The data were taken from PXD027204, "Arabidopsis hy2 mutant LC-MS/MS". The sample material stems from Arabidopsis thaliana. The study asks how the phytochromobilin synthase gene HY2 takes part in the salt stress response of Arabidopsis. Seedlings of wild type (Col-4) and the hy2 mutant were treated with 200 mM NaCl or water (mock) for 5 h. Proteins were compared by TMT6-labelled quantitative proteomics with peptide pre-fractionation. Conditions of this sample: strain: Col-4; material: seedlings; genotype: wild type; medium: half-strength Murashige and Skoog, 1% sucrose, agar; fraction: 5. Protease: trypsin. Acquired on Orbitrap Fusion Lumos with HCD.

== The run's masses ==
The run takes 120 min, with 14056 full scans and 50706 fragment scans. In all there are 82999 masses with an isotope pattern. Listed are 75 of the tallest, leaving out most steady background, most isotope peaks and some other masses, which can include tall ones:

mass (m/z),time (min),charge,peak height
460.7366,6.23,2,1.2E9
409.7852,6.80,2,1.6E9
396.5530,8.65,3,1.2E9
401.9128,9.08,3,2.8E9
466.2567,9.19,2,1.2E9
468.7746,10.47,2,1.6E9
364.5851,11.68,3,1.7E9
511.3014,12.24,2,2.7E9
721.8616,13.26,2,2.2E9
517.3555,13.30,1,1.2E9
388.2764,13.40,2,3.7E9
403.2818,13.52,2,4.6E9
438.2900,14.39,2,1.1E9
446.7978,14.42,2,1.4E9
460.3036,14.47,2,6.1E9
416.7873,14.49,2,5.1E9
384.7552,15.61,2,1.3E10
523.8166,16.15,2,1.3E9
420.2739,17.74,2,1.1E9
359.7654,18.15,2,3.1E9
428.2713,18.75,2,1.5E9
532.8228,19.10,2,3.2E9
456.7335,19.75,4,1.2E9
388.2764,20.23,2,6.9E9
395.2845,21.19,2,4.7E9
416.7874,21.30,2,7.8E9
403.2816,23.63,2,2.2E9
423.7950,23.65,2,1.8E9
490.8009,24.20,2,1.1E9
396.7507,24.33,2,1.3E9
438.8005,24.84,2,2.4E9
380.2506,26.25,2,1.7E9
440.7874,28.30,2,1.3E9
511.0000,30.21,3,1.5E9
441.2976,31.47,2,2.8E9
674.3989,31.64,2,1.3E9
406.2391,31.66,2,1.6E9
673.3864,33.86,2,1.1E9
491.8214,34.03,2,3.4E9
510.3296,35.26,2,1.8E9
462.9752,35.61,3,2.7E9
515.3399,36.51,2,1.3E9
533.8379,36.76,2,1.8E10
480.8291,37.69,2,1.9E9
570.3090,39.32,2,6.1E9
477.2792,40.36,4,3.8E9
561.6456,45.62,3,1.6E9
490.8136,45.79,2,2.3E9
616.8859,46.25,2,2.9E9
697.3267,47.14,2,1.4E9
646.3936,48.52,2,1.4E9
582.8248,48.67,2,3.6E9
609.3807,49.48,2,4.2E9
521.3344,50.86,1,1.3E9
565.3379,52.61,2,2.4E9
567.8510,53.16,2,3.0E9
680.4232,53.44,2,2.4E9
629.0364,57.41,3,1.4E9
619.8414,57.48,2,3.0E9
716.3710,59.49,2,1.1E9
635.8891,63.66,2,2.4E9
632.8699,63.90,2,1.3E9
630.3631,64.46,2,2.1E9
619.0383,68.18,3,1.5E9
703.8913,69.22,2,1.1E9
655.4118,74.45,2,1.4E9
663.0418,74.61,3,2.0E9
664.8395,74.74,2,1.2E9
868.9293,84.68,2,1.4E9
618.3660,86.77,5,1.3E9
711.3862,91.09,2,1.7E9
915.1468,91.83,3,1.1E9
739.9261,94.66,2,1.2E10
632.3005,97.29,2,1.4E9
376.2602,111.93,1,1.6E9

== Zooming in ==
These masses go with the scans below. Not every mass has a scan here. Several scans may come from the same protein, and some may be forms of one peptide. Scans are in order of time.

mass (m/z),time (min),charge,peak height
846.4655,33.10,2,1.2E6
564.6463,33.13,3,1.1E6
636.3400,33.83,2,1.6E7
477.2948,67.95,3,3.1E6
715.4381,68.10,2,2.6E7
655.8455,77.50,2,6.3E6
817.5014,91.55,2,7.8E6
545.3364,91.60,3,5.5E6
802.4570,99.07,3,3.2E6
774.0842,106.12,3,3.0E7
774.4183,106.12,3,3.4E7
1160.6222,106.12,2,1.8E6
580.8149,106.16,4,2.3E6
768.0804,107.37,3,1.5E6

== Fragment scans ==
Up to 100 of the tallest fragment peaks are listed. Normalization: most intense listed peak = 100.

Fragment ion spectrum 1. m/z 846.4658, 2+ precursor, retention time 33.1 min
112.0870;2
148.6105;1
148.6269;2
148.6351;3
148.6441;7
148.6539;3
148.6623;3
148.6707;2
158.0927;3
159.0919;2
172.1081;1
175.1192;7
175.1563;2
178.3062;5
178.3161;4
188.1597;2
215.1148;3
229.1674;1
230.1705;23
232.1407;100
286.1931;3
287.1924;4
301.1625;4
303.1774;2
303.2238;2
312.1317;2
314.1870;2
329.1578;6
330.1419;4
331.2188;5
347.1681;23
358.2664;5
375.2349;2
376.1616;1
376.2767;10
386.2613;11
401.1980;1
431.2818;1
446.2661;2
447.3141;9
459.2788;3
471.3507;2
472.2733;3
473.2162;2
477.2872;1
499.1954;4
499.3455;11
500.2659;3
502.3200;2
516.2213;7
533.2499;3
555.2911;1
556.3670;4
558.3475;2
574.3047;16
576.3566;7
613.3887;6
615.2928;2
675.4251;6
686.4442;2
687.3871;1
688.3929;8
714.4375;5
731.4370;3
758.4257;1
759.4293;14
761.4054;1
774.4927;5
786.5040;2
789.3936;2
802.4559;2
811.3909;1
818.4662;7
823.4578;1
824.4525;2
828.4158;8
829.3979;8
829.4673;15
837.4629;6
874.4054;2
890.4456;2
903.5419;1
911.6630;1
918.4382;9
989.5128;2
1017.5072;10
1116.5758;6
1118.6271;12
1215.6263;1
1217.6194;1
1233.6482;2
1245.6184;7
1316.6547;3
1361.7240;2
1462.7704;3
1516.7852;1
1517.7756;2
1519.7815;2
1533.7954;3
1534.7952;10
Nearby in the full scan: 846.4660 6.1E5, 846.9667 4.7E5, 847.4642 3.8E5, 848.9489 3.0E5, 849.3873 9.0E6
Ion assignments:
376.2767	y1 +K(tmt)
447.3141	y2 +A
576.3566	y3 +E
675.4251	y4 +V
774.4927	y5 +V
903.5419	y6 +E
1118.6271	y9 +GGT
1233.6482	y10 +D
1361.7240	y11 +Q
331.2188	b1 +(tmt)-T
459.2788	b2 +Q
574.3047	b3 +D
789.3936	b6 +GGT
918.4382	b7 +E
1017.5072	b8 +V
1116.5758	b9 +V
1245.6184	b10 +E
1316.6547	b11 +A
358.2664	y1-H2O
558.3475	y3-H2O
303.2238	a1
431.2818	a2
761.4054	a6
890.4456	a7
989.5128	a8
1217.6194	a10
837.4629	precursor-H2O 2+
230.1705	intact tag
ID: (tmt)-TQDGGTEVVEAK(tmt) (confidence 0.99)
Protein: Malate dehydrogenase 1, mitochondrial (At1g53240, Q9ZP06) (or a close relative)

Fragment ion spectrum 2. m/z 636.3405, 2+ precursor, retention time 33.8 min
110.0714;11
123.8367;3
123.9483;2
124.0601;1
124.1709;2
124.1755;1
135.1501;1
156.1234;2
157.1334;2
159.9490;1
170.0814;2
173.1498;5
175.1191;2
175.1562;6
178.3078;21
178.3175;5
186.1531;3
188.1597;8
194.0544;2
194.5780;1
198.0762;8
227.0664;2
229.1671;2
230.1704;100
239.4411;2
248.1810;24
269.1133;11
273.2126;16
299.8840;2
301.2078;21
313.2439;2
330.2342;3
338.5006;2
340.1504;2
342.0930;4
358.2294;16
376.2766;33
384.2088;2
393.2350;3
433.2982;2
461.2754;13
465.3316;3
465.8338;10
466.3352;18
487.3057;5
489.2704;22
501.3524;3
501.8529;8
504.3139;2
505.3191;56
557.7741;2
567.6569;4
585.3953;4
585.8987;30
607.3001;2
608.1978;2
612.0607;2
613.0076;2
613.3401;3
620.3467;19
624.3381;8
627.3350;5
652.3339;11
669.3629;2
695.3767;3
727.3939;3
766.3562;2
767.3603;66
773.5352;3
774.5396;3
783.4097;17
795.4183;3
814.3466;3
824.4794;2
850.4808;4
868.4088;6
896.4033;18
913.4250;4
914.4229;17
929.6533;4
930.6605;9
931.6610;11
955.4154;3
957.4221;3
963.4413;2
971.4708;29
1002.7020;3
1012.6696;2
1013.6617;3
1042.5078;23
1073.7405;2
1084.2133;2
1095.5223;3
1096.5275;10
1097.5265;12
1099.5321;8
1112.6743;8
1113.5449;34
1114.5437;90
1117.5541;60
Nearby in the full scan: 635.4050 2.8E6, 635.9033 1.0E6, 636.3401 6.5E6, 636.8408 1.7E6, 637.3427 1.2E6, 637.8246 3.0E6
Ion assignments:
376.2766	y1 +K(tmt)
505.3191	y2 +E
620.3467	y3 +D
783.4097	y4 +Y
971.4708	y6 +GM
301.2078	b1 +(tmt)-A
358.2294	b2 +G
489.2704	b3 +M
652.3339	b4 +Y
767.3603	b5 +D
896.4033	b6 +E
487.3057	y2-H2O
273.2126	a1
330.2342	a2
461.2754	a3
624.3381	a4
868.4088	a6
627.3350	precursor-H2O 2+
230.1704	intact tag
ID: (tmt)-AGMYDEK(tmt) (confidence 0.99)
Protein: Malate dehydrogenase 1, mitochondrial (At1g53240, Q9ZP06)

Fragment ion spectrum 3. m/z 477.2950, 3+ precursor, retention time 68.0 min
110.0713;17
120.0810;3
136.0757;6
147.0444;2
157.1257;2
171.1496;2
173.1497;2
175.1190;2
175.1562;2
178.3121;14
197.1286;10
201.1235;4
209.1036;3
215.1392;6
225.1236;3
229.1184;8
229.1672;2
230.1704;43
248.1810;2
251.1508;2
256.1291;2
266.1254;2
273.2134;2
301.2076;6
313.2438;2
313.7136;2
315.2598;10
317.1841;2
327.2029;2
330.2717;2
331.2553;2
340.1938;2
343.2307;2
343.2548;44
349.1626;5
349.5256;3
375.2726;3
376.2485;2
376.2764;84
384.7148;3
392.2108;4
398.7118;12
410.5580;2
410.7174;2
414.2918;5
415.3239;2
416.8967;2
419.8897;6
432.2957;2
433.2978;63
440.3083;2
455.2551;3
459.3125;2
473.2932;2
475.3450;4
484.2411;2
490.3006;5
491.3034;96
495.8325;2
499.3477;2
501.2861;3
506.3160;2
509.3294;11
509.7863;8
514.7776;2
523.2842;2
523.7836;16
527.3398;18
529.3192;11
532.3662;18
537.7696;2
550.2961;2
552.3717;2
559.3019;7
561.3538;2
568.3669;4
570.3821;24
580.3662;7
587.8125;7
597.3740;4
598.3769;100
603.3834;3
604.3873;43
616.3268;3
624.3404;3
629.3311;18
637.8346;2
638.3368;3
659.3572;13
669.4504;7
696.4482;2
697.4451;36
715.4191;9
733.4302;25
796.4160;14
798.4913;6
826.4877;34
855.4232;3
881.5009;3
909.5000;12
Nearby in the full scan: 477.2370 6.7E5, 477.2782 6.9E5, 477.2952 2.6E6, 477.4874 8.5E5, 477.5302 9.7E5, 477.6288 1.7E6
Ion assignments:
376.2764	y1 +K(tmt)
491.3034	y2 +D
604.3873	y3 +I
733.4302	y4 +E
343.2548	b1 +(tmt)-L
440.3083	b2 +P
527.3398	b3 +S
598.3769	b4 +A
697.4451	b5 +V
826.4877	b6 +E
473.2932	y2-H2O
715.4191	y4-H2O
509.3294	b3-H2O
580.3662	b4-H2O
315.2598	a1
499.3477	a3
570.3821	a4
669.4504	a5
798.4913	a6
201.1235	int VE-CO
229.1184	int VE
256.1291	int PSA
484.2411	int PSAVE
230.1704	intact tag
ID: (tmt)-LPSAVEIDK(tmt) (confidence 0.99)
Protein: Signal recognition particle 19 kDa protein (SRP19, Q943Z6)
Probably co-isolated: (tmt)-LSGGDHIHAGTVVGK(tmt), 4+, precursor 477.28. Ions: y2 433.2978, y3 532.3662, b5 659.3572, b6 796.4160, b7 909.5000

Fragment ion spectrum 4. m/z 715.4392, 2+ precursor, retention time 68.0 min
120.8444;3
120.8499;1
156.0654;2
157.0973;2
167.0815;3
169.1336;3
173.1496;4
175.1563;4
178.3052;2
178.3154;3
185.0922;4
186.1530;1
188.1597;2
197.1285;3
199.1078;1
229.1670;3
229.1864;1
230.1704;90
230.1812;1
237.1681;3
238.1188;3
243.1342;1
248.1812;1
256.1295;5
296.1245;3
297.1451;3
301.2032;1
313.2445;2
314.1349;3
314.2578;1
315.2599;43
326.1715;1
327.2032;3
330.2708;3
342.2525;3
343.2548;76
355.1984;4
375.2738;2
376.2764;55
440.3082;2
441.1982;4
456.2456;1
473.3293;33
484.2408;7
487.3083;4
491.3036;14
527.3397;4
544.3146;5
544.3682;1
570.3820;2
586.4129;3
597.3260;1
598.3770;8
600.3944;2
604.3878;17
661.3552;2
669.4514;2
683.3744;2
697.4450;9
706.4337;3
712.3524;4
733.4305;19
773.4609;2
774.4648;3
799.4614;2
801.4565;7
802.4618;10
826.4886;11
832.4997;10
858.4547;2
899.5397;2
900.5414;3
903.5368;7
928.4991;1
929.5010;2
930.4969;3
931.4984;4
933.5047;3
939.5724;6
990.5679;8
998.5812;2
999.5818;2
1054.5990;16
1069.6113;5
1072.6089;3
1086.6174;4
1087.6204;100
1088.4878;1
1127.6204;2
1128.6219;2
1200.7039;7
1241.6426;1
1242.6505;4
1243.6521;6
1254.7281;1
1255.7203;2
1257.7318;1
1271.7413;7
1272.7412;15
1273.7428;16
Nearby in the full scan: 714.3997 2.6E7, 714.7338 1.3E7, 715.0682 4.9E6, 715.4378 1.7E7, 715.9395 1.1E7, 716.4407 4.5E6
The same neutral mass as scan 3, in a different charge state and at about the same time. Shared peaks include scan 3's b3, b4, b5, b6, y1, y2, y3 and y4.
Ion assignments:
376.2764	y1 +K(tmt)
491.3036	y2 +D
604.3878	y3 +I
733.4305	y4 +E
832.4997	y5 +V
903.5368	y6 +A
990.5679	y7 +S
1087.6204	y8 +P
544.3146	y8 2+
343.2548	b1 +(tmt)-L
440.3082	b2 +P
527.3397	b3 +S
598.3770	b4 +A
697.4450	b5 +V
826.4886	b6 +E
939.5724	b7 +I
1054.5990	b8 +D
1069.6113	y8-H2O
315.2599	a1
570.3820	a4
669.4514	a5
706.4337	precursor-H2O 2+
157.0973	int PS-CO
167.0815	int PS-H2O
185.0922	int PS
238.1188	int PSA-H2O
243.1342	int EI
256.1295	int PSA
355.1984	int PSAV
484.2408	int PSAVE
597.3260	int PSAVEI
230.1704	intact tag
ID: (tmt)-LPSAVEIDK(tmt) (confidence 0.99)
Protein: Signal recognition particle 19 kDa protein (SRP19, Q943Z6)

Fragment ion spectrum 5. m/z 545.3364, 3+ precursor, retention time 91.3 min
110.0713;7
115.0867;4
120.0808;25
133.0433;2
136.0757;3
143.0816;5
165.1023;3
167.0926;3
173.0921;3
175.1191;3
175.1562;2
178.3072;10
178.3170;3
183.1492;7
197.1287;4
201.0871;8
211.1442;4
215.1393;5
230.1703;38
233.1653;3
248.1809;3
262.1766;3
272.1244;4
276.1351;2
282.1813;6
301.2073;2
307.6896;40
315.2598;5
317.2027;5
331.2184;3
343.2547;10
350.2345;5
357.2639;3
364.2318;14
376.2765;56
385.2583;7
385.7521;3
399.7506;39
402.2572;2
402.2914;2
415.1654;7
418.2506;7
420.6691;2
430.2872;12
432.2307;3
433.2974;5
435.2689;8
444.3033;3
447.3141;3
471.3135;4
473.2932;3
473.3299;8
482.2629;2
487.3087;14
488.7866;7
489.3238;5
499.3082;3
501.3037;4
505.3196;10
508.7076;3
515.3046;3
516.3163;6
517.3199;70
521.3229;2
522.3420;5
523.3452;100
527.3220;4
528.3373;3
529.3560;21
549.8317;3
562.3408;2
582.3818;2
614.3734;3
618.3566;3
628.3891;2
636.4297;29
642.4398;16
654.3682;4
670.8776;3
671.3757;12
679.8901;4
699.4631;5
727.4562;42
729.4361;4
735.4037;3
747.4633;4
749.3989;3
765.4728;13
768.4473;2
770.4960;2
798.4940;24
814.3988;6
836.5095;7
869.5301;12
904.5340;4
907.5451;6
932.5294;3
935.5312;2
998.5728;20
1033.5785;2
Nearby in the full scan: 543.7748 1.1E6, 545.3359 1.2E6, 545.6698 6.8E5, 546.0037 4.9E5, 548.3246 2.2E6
Ion assignments:
376.2765	y1 +K(tmt)
523.3452	y2 +F
262.1766	y2 2+
636.4297	y3 +I
765.4728	y4 +E
836.5095	y5 +A
907.5451	y6 +A
317.2027	b1 +(tmt)-S
418.2506	b2 +T
517.3199	b3 +V
614.3734	b4 +P
727.4562	b5 +I
798.4940	b6 +A
869.5301	b7 +A
998.5728	b8 +E
747.4633	y4-H2O
499.3082	b3-H2O
489.3238	a3
699.4631	a5
770.4960	a6
115.0867	int AA-CO
143.0816	int AA
173.0921	int AE-CO
183.1492	int PI-CO
197.1287	int VP
201.0871	int AE
211.1442	int PI
272.1244	int AAE
282.1813	int PIA
482.2629	int PIAAE
120.0808	immonium F
230.1703	intact tag
ID: (tmt)-STVPIAAEIFK(tmt) (confidence 0.99)
Protein: Malate dehydrogenase 1, mitochondrial (At1g53240, Q9ZP06) (or a close relative)

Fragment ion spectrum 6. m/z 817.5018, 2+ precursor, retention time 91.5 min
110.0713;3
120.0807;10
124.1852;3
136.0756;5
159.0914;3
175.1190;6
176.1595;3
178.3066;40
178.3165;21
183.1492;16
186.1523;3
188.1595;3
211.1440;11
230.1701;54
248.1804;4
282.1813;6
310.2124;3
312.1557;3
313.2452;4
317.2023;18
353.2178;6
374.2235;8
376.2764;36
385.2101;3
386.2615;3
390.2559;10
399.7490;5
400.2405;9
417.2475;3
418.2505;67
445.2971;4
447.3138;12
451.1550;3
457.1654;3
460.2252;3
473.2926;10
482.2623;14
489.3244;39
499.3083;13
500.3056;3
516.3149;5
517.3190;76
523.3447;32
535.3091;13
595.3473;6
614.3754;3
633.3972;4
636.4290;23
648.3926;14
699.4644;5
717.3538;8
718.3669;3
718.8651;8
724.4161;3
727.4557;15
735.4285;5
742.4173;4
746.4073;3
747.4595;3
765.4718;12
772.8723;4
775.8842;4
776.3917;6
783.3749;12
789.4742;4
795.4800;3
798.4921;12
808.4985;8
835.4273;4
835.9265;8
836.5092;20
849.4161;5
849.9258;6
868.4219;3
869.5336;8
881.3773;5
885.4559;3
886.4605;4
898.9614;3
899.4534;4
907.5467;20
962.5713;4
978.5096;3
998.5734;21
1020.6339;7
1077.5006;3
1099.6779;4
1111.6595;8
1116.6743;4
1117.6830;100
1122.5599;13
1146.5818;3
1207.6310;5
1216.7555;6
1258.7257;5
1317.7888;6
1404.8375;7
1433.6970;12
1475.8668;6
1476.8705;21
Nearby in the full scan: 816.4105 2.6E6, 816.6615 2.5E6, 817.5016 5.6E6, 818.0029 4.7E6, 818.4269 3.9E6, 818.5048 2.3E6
Same neutral mass as scan 5, at another charge and at about the same time. Shared peaks include scan 5's b7, b8, y1, y2, y3, y4, y5 and y6.
Ion assignments:
376.2764	y1 +K(tmt)
523.3447	y2 +F
636.4290	y3 +I
765.4718	y4 +E
836.5092	y5 +A
907.5467	y6 +A
1020.6339	y7 +I
1117.6830	y8 +P
1216.7555	y9 +V
1317.7888	y10 +T
317.2023	b1 +(tmt)-S
418.2505	b2 +T
517.3190	b3 +V
614.3754	b4 +P
727.4557	b5 +I
798.4921	b6 +A
869.5336	b7 +A
998.5734	b8 +E
1111.6595	b9 +I
1258.7257	b10 +F
747.4595	y4-H2O
1099.6779	y8-H2O
400.2405	b2-H2O
499.3083	b3-H2O
390.2559	a2
489.3244	a3
699.4644	a5
808.4985	precursor-H2O 2+
183.1492	int PI-CO
211.1440	int PI
282.1813	int PIA
310.2124	int VPI
353.2178	int PIAA
385.2101	int IAAE
482.2623	int PIAAE
595.3473	int PIAAEI
120.0807	immonium F
230.1701	intact tag
ID: (tmt)-STVPIAAEIFK(tmt) (confidence 0.99)
Protein: Malate dehydrogenase 1, mitochondrial (At1g53240, Q9ZP06) (or a close relative)

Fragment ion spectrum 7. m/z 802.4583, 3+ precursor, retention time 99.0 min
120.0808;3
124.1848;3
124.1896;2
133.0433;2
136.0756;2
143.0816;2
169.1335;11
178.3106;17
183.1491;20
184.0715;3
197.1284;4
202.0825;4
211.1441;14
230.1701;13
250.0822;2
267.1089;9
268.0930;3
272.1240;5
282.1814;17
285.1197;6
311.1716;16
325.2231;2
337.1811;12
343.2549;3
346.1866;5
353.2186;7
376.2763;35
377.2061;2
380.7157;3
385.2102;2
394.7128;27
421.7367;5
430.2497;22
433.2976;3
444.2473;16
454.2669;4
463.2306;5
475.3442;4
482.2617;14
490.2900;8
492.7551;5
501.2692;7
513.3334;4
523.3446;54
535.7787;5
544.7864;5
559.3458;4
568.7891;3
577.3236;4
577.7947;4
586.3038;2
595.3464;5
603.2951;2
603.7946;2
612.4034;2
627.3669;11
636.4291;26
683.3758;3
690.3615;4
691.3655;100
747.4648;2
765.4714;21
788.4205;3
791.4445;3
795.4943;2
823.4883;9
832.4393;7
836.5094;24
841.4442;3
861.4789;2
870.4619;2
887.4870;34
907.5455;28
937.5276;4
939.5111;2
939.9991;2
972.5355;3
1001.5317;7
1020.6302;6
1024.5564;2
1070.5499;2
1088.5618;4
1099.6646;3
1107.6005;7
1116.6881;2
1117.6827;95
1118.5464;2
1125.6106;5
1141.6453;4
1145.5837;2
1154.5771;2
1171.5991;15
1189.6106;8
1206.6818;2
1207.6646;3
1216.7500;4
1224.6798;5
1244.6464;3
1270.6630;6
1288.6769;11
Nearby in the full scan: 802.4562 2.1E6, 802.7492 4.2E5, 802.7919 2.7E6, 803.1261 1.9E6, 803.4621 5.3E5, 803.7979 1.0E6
Compared with scan 6, this peptide measures about 771.36 Da heavier. Shared peaks include scan 6's y2, y3, y4, y5, y6, y7, y8 and y9. Shifted by that mass: scan 6's b1 to 1088.5618 (b8 here), b2 to 1189.6106 (b9 here), b3 to 1288.6769 (b10 here).
Ion assignments:
376.2763	y1 +K(tmt)
523.3446	y2 +F
636.4291	y3 +I
765.4714	y4 +E
836.5094	y5 +A
907.5455	y6 +A
1020.6302	y7 +I
1117.6827	y8 +P
559.3458	y8 2+
1216.7500	y9 +V
377.2061	b1 +(tmt)-M(ox)
490.2900	b2 +I
577.3236	b3 +S
691.3655	b4 +N
788.4205	b5 +P
887.4870	b6 +V
1001.5317	b7 +N
1088.5618	b8 +S
1189.6106	b9 +T
1288.6769	b10 +V
747.4648	y4-H2O
1099.6646	y8-H2O
627.3669	b4-CH4SO
823.4883	b6-CH4SO
870.4619	b6-NH3
937.5276	b7-CH4SO
1070.5499	b8-H2O
1125.6106	b9-CH4SO
1171.5991	b9-H2O
1224.6798	b10-CH4SO
1270.6630	b10-H2O
143.0816	int AA
169.1335	int PV-CO
183.1491	int PI-CO
184.0715	int SN-H2O
197.1284	int PV
202.0825	int SN
211.1441	int PI
272.1240	int AAE
282.1814	int PIA
311.1716	int NPV
353.2186	int PIAA
385.2102	int STVP
482.2617	int PIAAE
595.3464	int PIAAEI
120.0808	immonium F
230.1701	intact tag
ID: (tmt)-M(ox)ISNPVNSTVPIAAEIFK(tmt) (confidence 0.99)
Protein: Malate dehydrogenase 1, mitochondrial (At1g53240, Q9ZP06) (or a close relative)

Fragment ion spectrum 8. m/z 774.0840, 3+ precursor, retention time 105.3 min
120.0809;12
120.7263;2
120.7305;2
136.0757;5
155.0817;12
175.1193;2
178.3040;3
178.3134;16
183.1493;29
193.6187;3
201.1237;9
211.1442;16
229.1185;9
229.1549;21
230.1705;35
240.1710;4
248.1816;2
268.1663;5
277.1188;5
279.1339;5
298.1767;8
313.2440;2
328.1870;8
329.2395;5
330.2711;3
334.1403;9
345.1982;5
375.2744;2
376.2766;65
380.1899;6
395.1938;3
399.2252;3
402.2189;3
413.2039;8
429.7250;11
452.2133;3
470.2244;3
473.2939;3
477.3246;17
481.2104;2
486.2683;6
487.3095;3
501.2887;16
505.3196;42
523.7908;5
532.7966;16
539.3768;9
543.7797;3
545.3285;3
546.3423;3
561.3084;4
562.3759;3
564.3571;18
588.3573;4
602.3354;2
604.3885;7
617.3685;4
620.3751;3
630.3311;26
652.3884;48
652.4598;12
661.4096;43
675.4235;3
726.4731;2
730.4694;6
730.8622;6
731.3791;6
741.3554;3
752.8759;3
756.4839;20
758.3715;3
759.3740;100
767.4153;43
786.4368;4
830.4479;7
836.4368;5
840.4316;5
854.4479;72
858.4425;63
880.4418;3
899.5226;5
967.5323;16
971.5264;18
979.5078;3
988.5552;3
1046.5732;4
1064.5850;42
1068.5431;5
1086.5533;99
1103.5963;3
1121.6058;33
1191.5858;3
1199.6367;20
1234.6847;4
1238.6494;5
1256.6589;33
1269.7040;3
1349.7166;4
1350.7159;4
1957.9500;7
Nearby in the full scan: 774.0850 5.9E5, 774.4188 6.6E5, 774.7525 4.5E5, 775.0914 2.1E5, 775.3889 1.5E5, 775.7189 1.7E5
Ion assignments:
376.2766	y1 +K(tmt)
505.3196	y2 +E
652.3884	y3 +F
767.4153	y4 +D
854.4479	y5 +S
967.5323	y6 +L
1064.5850	y7 +P
532.7966	y7 2+
1121.6058	y8 +G
561.3084	y8 2+
1234.6847	y9 +L
1349.7166	y10 +D
345.1982	b1 +(tmt)-N(deam)
402.2189	b2 +G
501.2887	b3 +V
630.3311	b4 +E
759.3740	b5 +E
858.4425	b6 +V
971.5264	b7 +L
1086.5533	b8 +D
1199.6367	b9 +L
1256.6589	b10 +G
487.3095	y2-H2O
836.4368	y5-H2O
1046.5732	y7-H2O
523.7908	y7-H2O 2+
1103.5963	y8-H2O
840.4316	b6-H2O
1068.5431	b8-H2O
1238.6494	b10-H2O
473.2939	a3
602.3354	a4
731.3791	a5
830.4479	a6
155.0817	int GP
183.1493	int PL-CO
201.1237	int LS
211.1442	int PL
229.1185	int VE
268.1663	int LGP
277.1188	int FE
298.1767	int PLS
328.1870	int VLD
399.2252	int LDLG
413.2039	int PLSD
120.0809	immonium F
230.1705	intact tag
1350.7159	y10 13C
ID: (tmt)-N(deam)GVEEVLDLGPLSDFEK(tmt) (confidence 0.99)
Protein: Malate dehydrogenase 1, mitochondrial (At1g53240, Q9ZP06) (or a close relative)

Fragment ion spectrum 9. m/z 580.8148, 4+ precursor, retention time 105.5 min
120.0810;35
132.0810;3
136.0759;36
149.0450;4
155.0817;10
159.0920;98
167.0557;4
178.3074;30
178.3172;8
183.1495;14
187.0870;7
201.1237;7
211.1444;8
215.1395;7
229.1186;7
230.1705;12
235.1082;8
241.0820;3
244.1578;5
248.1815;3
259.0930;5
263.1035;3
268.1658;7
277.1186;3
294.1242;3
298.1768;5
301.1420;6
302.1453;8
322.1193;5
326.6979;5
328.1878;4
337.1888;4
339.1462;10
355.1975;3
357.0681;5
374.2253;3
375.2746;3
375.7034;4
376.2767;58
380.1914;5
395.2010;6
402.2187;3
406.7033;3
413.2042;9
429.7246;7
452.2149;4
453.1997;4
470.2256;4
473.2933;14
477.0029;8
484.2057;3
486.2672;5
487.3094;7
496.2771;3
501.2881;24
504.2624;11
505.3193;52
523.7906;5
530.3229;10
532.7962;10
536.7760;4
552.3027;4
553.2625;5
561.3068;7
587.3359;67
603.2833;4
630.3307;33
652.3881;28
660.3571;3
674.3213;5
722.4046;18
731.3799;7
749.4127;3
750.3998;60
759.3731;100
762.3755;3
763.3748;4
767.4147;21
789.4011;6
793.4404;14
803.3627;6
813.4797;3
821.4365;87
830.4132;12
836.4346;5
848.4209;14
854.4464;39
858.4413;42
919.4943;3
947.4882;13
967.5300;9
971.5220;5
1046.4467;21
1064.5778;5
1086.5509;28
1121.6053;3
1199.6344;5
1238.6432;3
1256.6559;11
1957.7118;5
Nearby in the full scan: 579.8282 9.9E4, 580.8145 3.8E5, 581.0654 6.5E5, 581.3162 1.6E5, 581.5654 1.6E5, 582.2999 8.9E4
Same neutral mass as scan 8, at another charge and at about the same time. Shared peaks include scan 8's y3, y4, y5, y6, y7, y7 2+, y8 and y8 2+.
Ion assignments:
376.2767	y1 +K(tmt)
505.3193	y2 +E
652.3881	y3 +F
326.6979	y3 2+
767.4147	y4 +D
854.4464	y5 +S
967.5300	y6 +L
1064.5778	y7 +P
532.7962	y7 2+
1121.6053	y8 +G
561.3068	y8 2+
402.2187	b2 +(tmt)-N(deam)G
501.2881	b3 +V
630.3307	b4 +E
759.3731	b5 +E
858.4413	b6 +V
971.5220	b7 +L
1086.5509	b8 +D
1199.6344	b9 +L
1256.6559	b10 +G
487.3094	y2-H2O
244.1578	y2-H2O 2+
836.4346	y5-H2O
523.7906	y7-H2O 2+
552.3027	y8-H2O 2+
1238.6432	b10-H2O
374.2253	a2
473.2933	a3
731.3799	a5
155.0817	int GP
183.1495	int PL-CO
201.1237	int LS
211.1444	int PL
229.1186	int VE
235.1082	int DF-CO
241.0820	int EE-H2O
259.0930	int EE
263.1035	int DF
268.1658	int LGP
277.1186	int FE
298.1768	int PLS
328.1878	int VLD
355.1975	int GPLS
413.2042	int PLSD
120.0810	immonium F
230.1705	intact tag
ID: (tmt)-N(deam)GVEEVLDLGPLSDFEK(tmt) (confidence 0.95)
Protein: Malate dehydrogenase 1, mitochondrial (At1g53240, Q9ZP06) (or a close relative)

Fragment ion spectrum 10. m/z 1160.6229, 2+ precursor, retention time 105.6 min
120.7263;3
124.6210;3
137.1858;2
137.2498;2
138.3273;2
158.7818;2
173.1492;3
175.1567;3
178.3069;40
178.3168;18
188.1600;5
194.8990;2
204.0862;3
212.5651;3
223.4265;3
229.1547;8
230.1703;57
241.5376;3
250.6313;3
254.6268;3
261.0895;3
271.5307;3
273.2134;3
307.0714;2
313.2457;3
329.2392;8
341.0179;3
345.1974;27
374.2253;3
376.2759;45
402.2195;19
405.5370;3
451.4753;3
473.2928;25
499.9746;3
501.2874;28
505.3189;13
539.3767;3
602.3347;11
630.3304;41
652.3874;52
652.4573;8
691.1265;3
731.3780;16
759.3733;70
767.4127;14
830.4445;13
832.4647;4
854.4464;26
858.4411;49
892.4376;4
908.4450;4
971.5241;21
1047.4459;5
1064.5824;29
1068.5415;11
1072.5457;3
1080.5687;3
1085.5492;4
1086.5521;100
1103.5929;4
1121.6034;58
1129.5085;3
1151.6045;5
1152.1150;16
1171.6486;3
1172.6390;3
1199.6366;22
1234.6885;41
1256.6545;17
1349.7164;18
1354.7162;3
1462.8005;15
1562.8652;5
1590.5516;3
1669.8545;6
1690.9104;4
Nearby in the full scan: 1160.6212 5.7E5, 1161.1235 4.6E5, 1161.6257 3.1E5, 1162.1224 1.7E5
Same neutral mass as scan 8, at another charge and at about the same time. Recurring here: that scan's y2, y3, y4, y5, y7, y8, y9 and y10.
Ion assignments:
376.2759	y1 +K(tmt)
505.3189	y2 +E
652.3874	y3 +F
767.4127	y4 +D
854.4464	y5 +S
1064.5824	y7 +PL
1121.6034	y8 +G
1234.6885	y9 +L
1349.7164	y10 +D
1462.8005	y11 +L
1690.9104	y13 +EV
345.1974	b1 +(tmt)-N(deam)
402.2195	b2 +G
501.2874	b3 +V
630.3304	b4 +E
759.3733	b5 +E
858.4411	b6 +V
971.5241	b7 +L
1086.5521	b8 +D
1199.6366	b9 +L
1256.6545	b10 +G
1103.5929	y8-H2O
1068.5415	b8-H2O
374.2253	a2
473.2928	a3
602.3347	a4
731.3780	a5
830.4445	a6
1171.6486	a9
1152.1150	precursor-NH3 2+
230.1703	intact tag
ID: (tmt)-N(deam)GVEEVLDLGPLSDFEK(tmt) (confidence 0.99)
Protein: Malate dehydrogenase 1, mitochondrial (At1g53240, Q9ZP06) (or a close relative)

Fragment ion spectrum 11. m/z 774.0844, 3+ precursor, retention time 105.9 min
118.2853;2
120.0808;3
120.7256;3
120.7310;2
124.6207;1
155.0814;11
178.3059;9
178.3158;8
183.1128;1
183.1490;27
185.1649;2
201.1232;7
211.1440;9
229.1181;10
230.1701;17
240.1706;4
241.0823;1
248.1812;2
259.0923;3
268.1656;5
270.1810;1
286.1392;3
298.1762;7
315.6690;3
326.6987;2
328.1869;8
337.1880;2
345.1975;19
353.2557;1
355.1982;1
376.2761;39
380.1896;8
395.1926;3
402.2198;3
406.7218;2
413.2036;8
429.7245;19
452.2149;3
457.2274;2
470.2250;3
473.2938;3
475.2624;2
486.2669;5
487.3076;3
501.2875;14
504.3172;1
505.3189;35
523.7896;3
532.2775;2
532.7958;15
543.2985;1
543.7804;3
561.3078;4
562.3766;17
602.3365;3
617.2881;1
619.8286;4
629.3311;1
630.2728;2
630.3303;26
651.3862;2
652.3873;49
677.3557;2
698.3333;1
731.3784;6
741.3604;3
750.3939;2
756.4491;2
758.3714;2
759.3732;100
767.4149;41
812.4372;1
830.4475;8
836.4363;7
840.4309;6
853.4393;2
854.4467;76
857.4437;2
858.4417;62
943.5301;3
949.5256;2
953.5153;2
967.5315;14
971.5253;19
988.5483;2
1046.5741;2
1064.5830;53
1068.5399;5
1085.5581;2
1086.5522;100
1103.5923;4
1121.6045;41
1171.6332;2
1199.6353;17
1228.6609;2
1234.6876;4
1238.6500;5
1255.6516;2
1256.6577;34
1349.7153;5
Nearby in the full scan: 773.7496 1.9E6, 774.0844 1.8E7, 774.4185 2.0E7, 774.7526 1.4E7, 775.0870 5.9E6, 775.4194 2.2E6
Same neutral mass as scan 10, in a different charge state and at about the same time. Shared peaks include that scan's y2, y3, y4, y5, y7, y8, y9 and y10.
Ion assignments:
376.2761	y1 +K(tmt)
505.3189	y2 +E
652.3873	y3 +F
326.6987	y3 2+
767.4149	y4 +D
854.4467	y5 +S
967.5315	y6 +L
1064.5830	y7 +P
532.7958	y7 2+
1121.6045	y8 +G
561.3078	y8 2+
1234.6876	y9 +L
1349.7153	y10 +D
345.1975	b1 +(tmt)-N(deam)
402.2198	b2 +G
501.2875	b3 +V
630.3303	b4 +E
759.3732	b5 +E
858.4417	b6 +V
971.5253	b7 +L
1086.5522	b8 +D
1199.6353	b9 +L
1256.6577	b10 +G
487.3076	y2-H2O
750.3939	y4-NH3
836.4363	y5-H2O
949.5256	y6-H2O
475.2624	y6-H2O 2+
1046.5741	y7-H2O
523.7896	y7-H2O 2+
1103.5923	y8-H2O
741.3604	b5-H2O
840.4309	b6-H2O
953.5153	b7-H2O
1068.5399	b8-H2O
1238.6500	b10-H2O
473.2938	a3
602.3365	a4
731.3784	a5
830.4475	a6
943.5301	a7
1228.6609	a10
155.0814	int GP
183.1128	int LS-H2O
183.1490	int PL-CO
201.1232	int LS
211.1440	int PL
229.1181	int VE
241.0823	int EE-H2O
259.0923	int EE
268.1656	int LGP
286.1392	int GVE
298.1762	int PLS
328.1869	int VLD
355.1982	int GPLS
413.2036	int PLSD
457.2274	int VEEV
120.0808	immonium F
230.1701	intact tag
ID: (tmt)-N(deam)GVEEVLDLGPLSDFEK(tmt) (confidence 0.99)
Protein: Malate dehydrogenase 1, mitochondrial (At1g53240, Q9ZP06) (or a close relative)

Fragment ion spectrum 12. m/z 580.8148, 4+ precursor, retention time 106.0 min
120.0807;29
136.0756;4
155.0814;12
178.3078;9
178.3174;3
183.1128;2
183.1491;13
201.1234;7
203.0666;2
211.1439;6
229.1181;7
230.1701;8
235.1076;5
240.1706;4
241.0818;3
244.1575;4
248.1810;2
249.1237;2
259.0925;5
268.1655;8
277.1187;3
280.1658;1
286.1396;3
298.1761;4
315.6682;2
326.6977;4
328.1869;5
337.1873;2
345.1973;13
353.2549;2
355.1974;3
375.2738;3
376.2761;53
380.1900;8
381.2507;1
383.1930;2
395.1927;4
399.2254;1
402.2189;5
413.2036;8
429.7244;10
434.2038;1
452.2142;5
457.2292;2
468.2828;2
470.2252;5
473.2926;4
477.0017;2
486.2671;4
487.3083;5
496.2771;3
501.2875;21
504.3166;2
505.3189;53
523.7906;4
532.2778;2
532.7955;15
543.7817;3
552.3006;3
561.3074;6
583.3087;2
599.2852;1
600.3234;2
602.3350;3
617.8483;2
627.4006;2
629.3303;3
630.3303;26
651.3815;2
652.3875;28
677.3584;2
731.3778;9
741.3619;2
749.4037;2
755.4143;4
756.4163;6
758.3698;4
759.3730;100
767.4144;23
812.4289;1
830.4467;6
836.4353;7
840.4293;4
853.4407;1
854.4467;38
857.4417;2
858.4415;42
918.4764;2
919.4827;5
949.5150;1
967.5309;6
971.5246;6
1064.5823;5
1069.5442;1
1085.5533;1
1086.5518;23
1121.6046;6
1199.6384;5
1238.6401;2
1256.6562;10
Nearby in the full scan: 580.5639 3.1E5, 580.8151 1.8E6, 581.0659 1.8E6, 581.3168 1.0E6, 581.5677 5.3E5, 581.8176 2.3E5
Same precursor as scan 9. Recurring here: that scan's y3 2+, y4, y5, y6, y7, y7 2+, y8 and y8 2+.
Ion assignments:
376.2761	y1 +K(tmt)
505.3189	y2 +E
652.3875	y3 +F
326.6977	y3 2+
767.4144	y4 +D
854.4467	y5 +S
967.5309	y6 +L
1064.5823	y7 +P
532.7955	y7 2+
1121.6046	y8 +G
561.3074	y8 2+
617.8483	y9 2+ +L
345.1973	b1 +(tmt)-N(deam)
402.2189	b2 +G
501.2875	b3 +V
630.3303	b4 +E
759.3730	b5 +E
858.4415	b6 +V
971.5246	b7 +L
1086.5518	b8 +D
1199.6384	b9 +L
1256.6562	b10 +G
487.3083	y2-H2O
244.1575	y2-H2O 2+
749.4037	y4-H2O
836.4353	y5-H2O
949.5150	y6-H2O
523.7906	y7-H2O 2+
552.3006	y8-H2O 2+
741.3619	b5-H2O
840.4293	b6-H2O
1238.6401	b10-H2O
473.2926	a3
602.3350	a4
731.3778	a5
830.4467	a6
155.0814	int GP
183.1128	int LS-H2O
183.1491	int PL-CO
201.1234	int LS
203.0666	int SD
211.1439	int PL
229.1181	int VE
241.0818	int EE-H2O
249.1237	int FE-CO
259.0925	int EE
268.1655	int LGP
277.1187	int FE
280.1658	int PLS-H2O
286.1396	int GVE
298.1761	int PLS
328.1869	int VLD
355.1974	int GPLS
381.2507	int LGPL
383.1930	int DLGP
399.2254	int LDLG
413.2036	int PLSD
457.2292	int VEEV
120.0807	immonium F
230.1701	intact tag
ID: (tmt)-N(deam)GVEEVLDLGPLSDFEK(tmt) (confidence 0.99)
Protein: Malate dehydrogenase 1, mitochondrial (At1g53240, Q9ZP06) (or a close relative)

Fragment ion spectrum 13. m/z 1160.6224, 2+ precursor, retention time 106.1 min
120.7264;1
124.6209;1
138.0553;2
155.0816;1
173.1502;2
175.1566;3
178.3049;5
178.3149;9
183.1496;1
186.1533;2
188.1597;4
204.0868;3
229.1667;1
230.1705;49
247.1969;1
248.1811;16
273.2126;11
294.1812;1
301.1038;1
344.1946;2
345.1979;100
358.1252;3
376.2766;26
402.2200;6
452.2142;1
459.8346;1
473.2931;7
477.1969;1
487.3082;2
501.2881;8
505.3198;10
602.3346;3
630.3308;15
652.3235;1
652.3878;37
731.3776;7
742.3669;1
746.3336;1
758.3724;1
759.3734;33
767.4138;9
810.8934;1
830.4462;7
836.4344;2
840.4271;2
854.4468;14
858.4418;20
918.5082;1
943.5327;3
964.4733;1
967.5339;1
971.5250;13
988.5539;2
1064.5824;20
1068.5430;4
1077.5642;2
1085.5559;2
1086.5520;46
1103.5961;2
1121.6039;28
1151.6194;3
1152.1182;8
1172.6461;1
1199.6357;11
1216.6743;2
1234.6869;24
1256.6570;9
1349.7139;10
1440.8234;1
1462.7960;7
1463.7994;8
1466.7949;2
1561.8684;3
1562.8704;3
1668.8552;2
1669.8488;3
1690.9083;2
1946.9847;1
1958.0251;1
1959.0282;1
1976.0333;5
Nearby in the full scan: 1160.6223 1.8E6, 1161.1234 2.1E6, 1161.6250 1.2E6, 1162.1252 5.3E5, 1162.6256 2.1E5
Same neutral mass as scan 8, in a different charge state. Recurring here: scan 8's y3, y4, y5, y6, y7, y8, y9 and y10.
Ion assignments:
376.2766	y1 +K(tmt)
505.3198	y2 +E
652.3878	y3 +F
767.4138	y4 +D
854.4468	y5 +S
967.5339	y6 +L
1064.5824	y7 +P
1121.6039	y8 +G
1234.6869	y9 +L
1349.7139	y10 +D
1462.7960	y11 +L
1561.8684	y12 +V
1690.9083	y13 +E
1976.0333	y16 +GVE
345.1979	b1 +(tmt)-N(deam)
402.2200	b2 +G
501.2881	b3 +V
630.3308	b4 +E
759.3734	b5 +E
858.4418	b6 +V
971.5250	b7 +L
1086.5520	b8 +D
1199.6357	b9 +L
1256.6570	b10 +G
1466.7949	b12 +PL
1668.8552	b14 +SD
487.3082	y2-H2O
836.4344	y5-H2O
1103.5961	y8-H2O
1216.6743	y9-H2O
1958.0251	y16-H2O
1959.0282	y16-NH3
840.4271	b6-H2O
1068.5430	b8-H2O
473.2931	a3
602.3346	a4
731.3776	a5
830.4462	a6
943.5327	a7
1151.6194	precursor-H2O 2+
155.0816	int GP
230.1705	intact tag
1463.7994	y11 13C
1562.8704	y12 13C
1669.8488	b14 13C
ID: (tmt)-N(deam)GVEEVLDLGPLSDFEK(tmt) (confidence 0.99)
Protein: Malate dehydrogenase 1, mitochondrial (At1g53240, Q9ZP06) (or a close relative)

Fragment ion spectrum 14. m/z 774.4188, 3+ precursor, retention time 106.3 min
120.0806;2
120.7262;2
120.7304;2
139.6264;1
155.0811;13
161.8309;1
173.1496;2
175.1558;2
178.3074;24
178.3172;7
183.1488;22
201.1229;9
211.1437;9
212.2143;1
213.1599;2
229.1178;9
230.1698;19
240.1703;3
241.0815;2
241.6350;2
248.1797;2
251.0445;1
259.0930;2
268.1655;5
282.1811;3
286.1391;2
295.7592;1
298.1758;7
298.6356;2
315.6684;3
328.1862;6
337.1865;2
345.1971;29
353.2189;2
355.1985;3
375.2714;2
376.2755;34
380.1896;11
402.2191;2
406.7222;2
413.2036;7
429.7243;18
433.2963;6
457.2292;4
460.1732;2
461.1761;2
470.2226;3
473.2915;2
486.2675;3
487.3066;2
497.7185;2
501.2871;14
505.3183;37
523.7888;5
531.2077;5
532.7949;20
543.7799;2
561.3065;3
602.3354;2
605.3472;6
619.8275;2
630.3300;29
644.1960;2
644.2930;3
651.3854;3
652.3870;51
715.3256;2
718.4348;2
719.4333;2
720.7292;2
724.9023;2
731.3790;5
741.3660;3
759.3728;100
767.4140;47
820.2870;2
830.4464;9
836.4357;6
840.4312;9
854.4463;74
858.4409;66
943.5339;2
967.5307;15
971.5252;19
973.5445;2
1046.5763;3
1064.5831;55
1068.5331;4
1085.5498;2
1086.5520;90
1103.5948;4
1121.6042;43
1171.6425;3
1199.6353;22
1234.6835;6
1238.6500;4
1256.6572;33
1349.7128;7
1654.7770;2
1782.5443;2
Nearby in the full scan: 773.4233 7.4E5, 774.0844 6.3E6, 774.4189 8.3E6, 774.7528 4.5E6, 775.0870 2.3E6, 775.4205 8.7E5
Ion assignments:
376.2755	y1 +K(tmt)
505.3183	y2 +E
652.3870	y3 +F
767.4140	y4 +D
854.4463	y5 +S
967.5307	y6 +L
1064.5831	y7 +P
532.7949	y7 2+
1121.6042	y8 +G
561.3065	y8 2+
1234.6835	y9 +L
1349.7128	y10 +D
345.1971	b1 +(tmt)-N(deam)
402.2191	b2 +G
501.2871	b3 +V
630.3300	b4 +E
759.3728	b5 +E
858.4409	b6 +V
971.5252	b7 +L
1086.5520	b8 +D
1199.6353	b9 +L
1256.6572	b10 +G
487.3066	y2-H2O
836.4357	y5-H2O
1046.5763	y7-H2O
523.7888	y7-H2O 2+
1103.5948	y8-H2O
741.3660	b5-H2O
840.4312	b6-H2O
1068.5331	b8-H2O
1238.6500	b10-H2O
473.2915	a3
602.3354	a4
731.3790	a5
830.4464	a6
943.5339	a7
1171.6425	a9
155.0811	int GP
183.1488	int PL-CO
201.1229	int LS
211.1437	int PL
213.1599	int VL
229.1178	int VE
241.0815	int EE-H2O
259.0930	int EE
268.1655	int LGP
286.1391	int GVE
298.1758	int PLS
328.1862	int VLD
355.1985	int GPLS
413.2036	int PLSD
457.2292	int VEEV
120.0806	immonium F
230.1698	intact tag
ID: (tmt)-N(deam)GVEEVLDLGPLSDFEK(tmt) via the M+1 peak (confidence 0.90)
Protein: Malate dehydrogenase 1, mitochondrial (At1g53240, Q9ZP06) (or a close relative)

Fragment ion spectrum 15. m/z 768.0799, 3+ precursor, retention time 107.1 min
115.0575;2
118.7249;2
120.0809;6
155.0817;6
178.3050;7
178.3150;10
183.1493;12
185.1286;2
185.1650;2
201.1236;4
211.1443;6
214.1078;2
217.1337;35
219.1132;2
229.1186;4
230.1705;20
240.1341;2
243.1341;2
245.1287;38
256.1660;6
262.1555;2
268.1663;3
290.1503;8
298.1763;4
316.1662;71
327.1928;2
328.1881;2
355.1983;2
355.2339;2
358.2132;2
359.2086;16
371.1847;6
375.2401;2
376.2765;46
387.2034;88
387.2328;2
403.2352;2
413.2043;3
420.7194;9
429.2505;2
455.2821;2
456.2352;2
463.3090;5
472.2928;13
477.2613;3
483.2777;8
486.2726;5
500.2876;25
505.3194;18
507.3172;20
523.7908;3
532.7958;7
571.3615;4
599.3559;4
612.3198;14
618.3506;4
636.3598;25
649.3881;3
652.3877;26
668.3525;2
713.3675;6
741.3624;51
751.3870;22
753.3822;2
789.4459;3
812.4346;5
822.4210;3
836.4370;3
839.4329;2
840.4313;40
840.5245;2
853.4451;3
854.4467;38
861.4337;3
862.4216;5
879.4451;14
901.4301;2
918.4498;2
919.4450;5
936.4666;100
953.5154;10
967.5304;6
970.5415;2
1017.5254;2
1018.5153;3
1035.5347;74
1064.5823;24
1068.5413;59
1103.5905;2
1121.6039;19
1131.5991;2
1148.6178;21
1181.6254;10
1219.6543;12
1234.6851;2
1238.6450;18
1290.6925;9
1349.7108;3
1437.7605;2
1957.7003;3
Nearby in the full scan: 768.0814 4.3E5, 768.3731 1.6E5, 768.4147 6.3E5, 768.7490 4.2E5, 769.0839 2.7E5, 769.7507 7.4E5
Against scan 9, the neutral mass is about 18.01 Da lighter. Recurring here: that scan's y1, y2, y3, y5, y6, y7, y7 2+ and y8. Shifted by that mass: that scan's b3 to 483.2777, b4 to 612.3198, b5 to 741.3624, b6 to 840.4313, b7 to 953.5154.
Ion assignments:
376.2765	y1 +K(tmt)
505.3194	y2 +E
652.3877	y3 +F
854.4467	y5 +SD
967.5304	y6 +L
1064.5823	y7 +P
532.7958	y7 2+
1121.6039	y8 +G
1234.6851	y9 +L
1349.7108	y10 +D
483.2777	b3 +(tmt)-N(-nh3)GV
612.3198	b4 +E
741.3624	b5 +E
840.4313	b6 +V
953.5154	b7 +L
1068.5413	b8 +D
1181.6254	b9 +L
1238.6450	b10 +G
836.4370	y5-H2O
523.7908	y7-H2O 2+
1103.5905	y8-H2O
822.4210	b6-H2O
455.2821	a3
713.3675	a5
812.4346	a6
268.1663	int LGP
298.1763	int PLS
328.1881	int VLD
355.1983	int GPLS
413.2043	int PLSD
120.0809	immonium F
230.1705	intact tag
ID: (tmt)-N(-nh3)GVEEVLDLGPLSDFEK(tmt) (confidence 0.75)
Protein: Malate dehydrogenase 1, mitochondrial (At1g53240, Q9ZP06) (or a close relative), if the peptide is right

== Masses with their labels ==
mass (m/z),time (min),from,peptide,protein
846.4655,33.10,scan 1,(tmt)-TQDGGTEVVEAK(tmt),At1g53240 (or a close relative)
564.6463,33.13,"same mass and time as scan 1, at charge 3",(tmt)-TQDGGTEVVEAK(tmt),At1g53240 (or a close relative)
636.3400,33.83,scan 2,(tmt)-AGMYDEK(tmt),At1g53240
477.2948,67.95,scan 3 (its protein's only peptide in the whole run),(tmt)-LPSAVEIDK(tmt),SRP19 (rests on one peptide)
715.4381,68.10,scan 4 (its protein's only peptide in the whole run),(tmt)-LPSAVEIDK(tmt),SRP19 (rests on one peptide)
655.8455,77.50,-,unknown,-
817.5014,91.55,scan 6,(tmt)-STVPIAAEIFK(tmt),At1g53240 (or a close relative)
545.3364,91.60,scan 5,(tmt)-STVPIAAEIFK(tmt),At1g53240 (or a close relative)
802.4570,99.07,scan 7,(tmt)-M(ox)ISNPVNSTVPIAAEIFK(tmt),At1g53240 (or a close relative)
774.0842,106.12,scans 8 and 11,(tmt)-N(deam)GVEEVLDLGPLSDFEK(tmt),At1g53240 (or a close relative)
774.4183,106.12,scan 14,(tmt)-N(deam)GVEEVLDLGPLSDFEK(tmt) via the M+1 peak,At1g53240 (or a close relative)
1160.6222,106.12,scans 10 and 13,(tmt)-N(deam)GVEEVLDLGPLSDFEK(tmt),At1g53240 (or a close relative)
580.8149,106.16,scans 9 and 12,(tmt)-N(deam)GVEEVLDLGPLSDFEK(tmt),At1g53240 (or a close relative)
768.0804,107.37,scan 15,(tmt)-N(-nh3)GVEEVLDLGPLSDFEK(tmt) (uncertain),"At1g53240 (or a close relative), if the peptide is right"

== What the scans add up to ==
- Scans 1, 2, 5, 6, 7, 8, 9, 10, 11, 12, 13 and 14: 5 peptides of Malate dehydrogenase 1, mitochondrial (At1g53240, Q9ZP06). These scans cover residues 144-161, 163-169, 235-246 and 302-318 of its 341 residues. 4 of the peptides could also come from a close relative. Scan 15 may belong here too.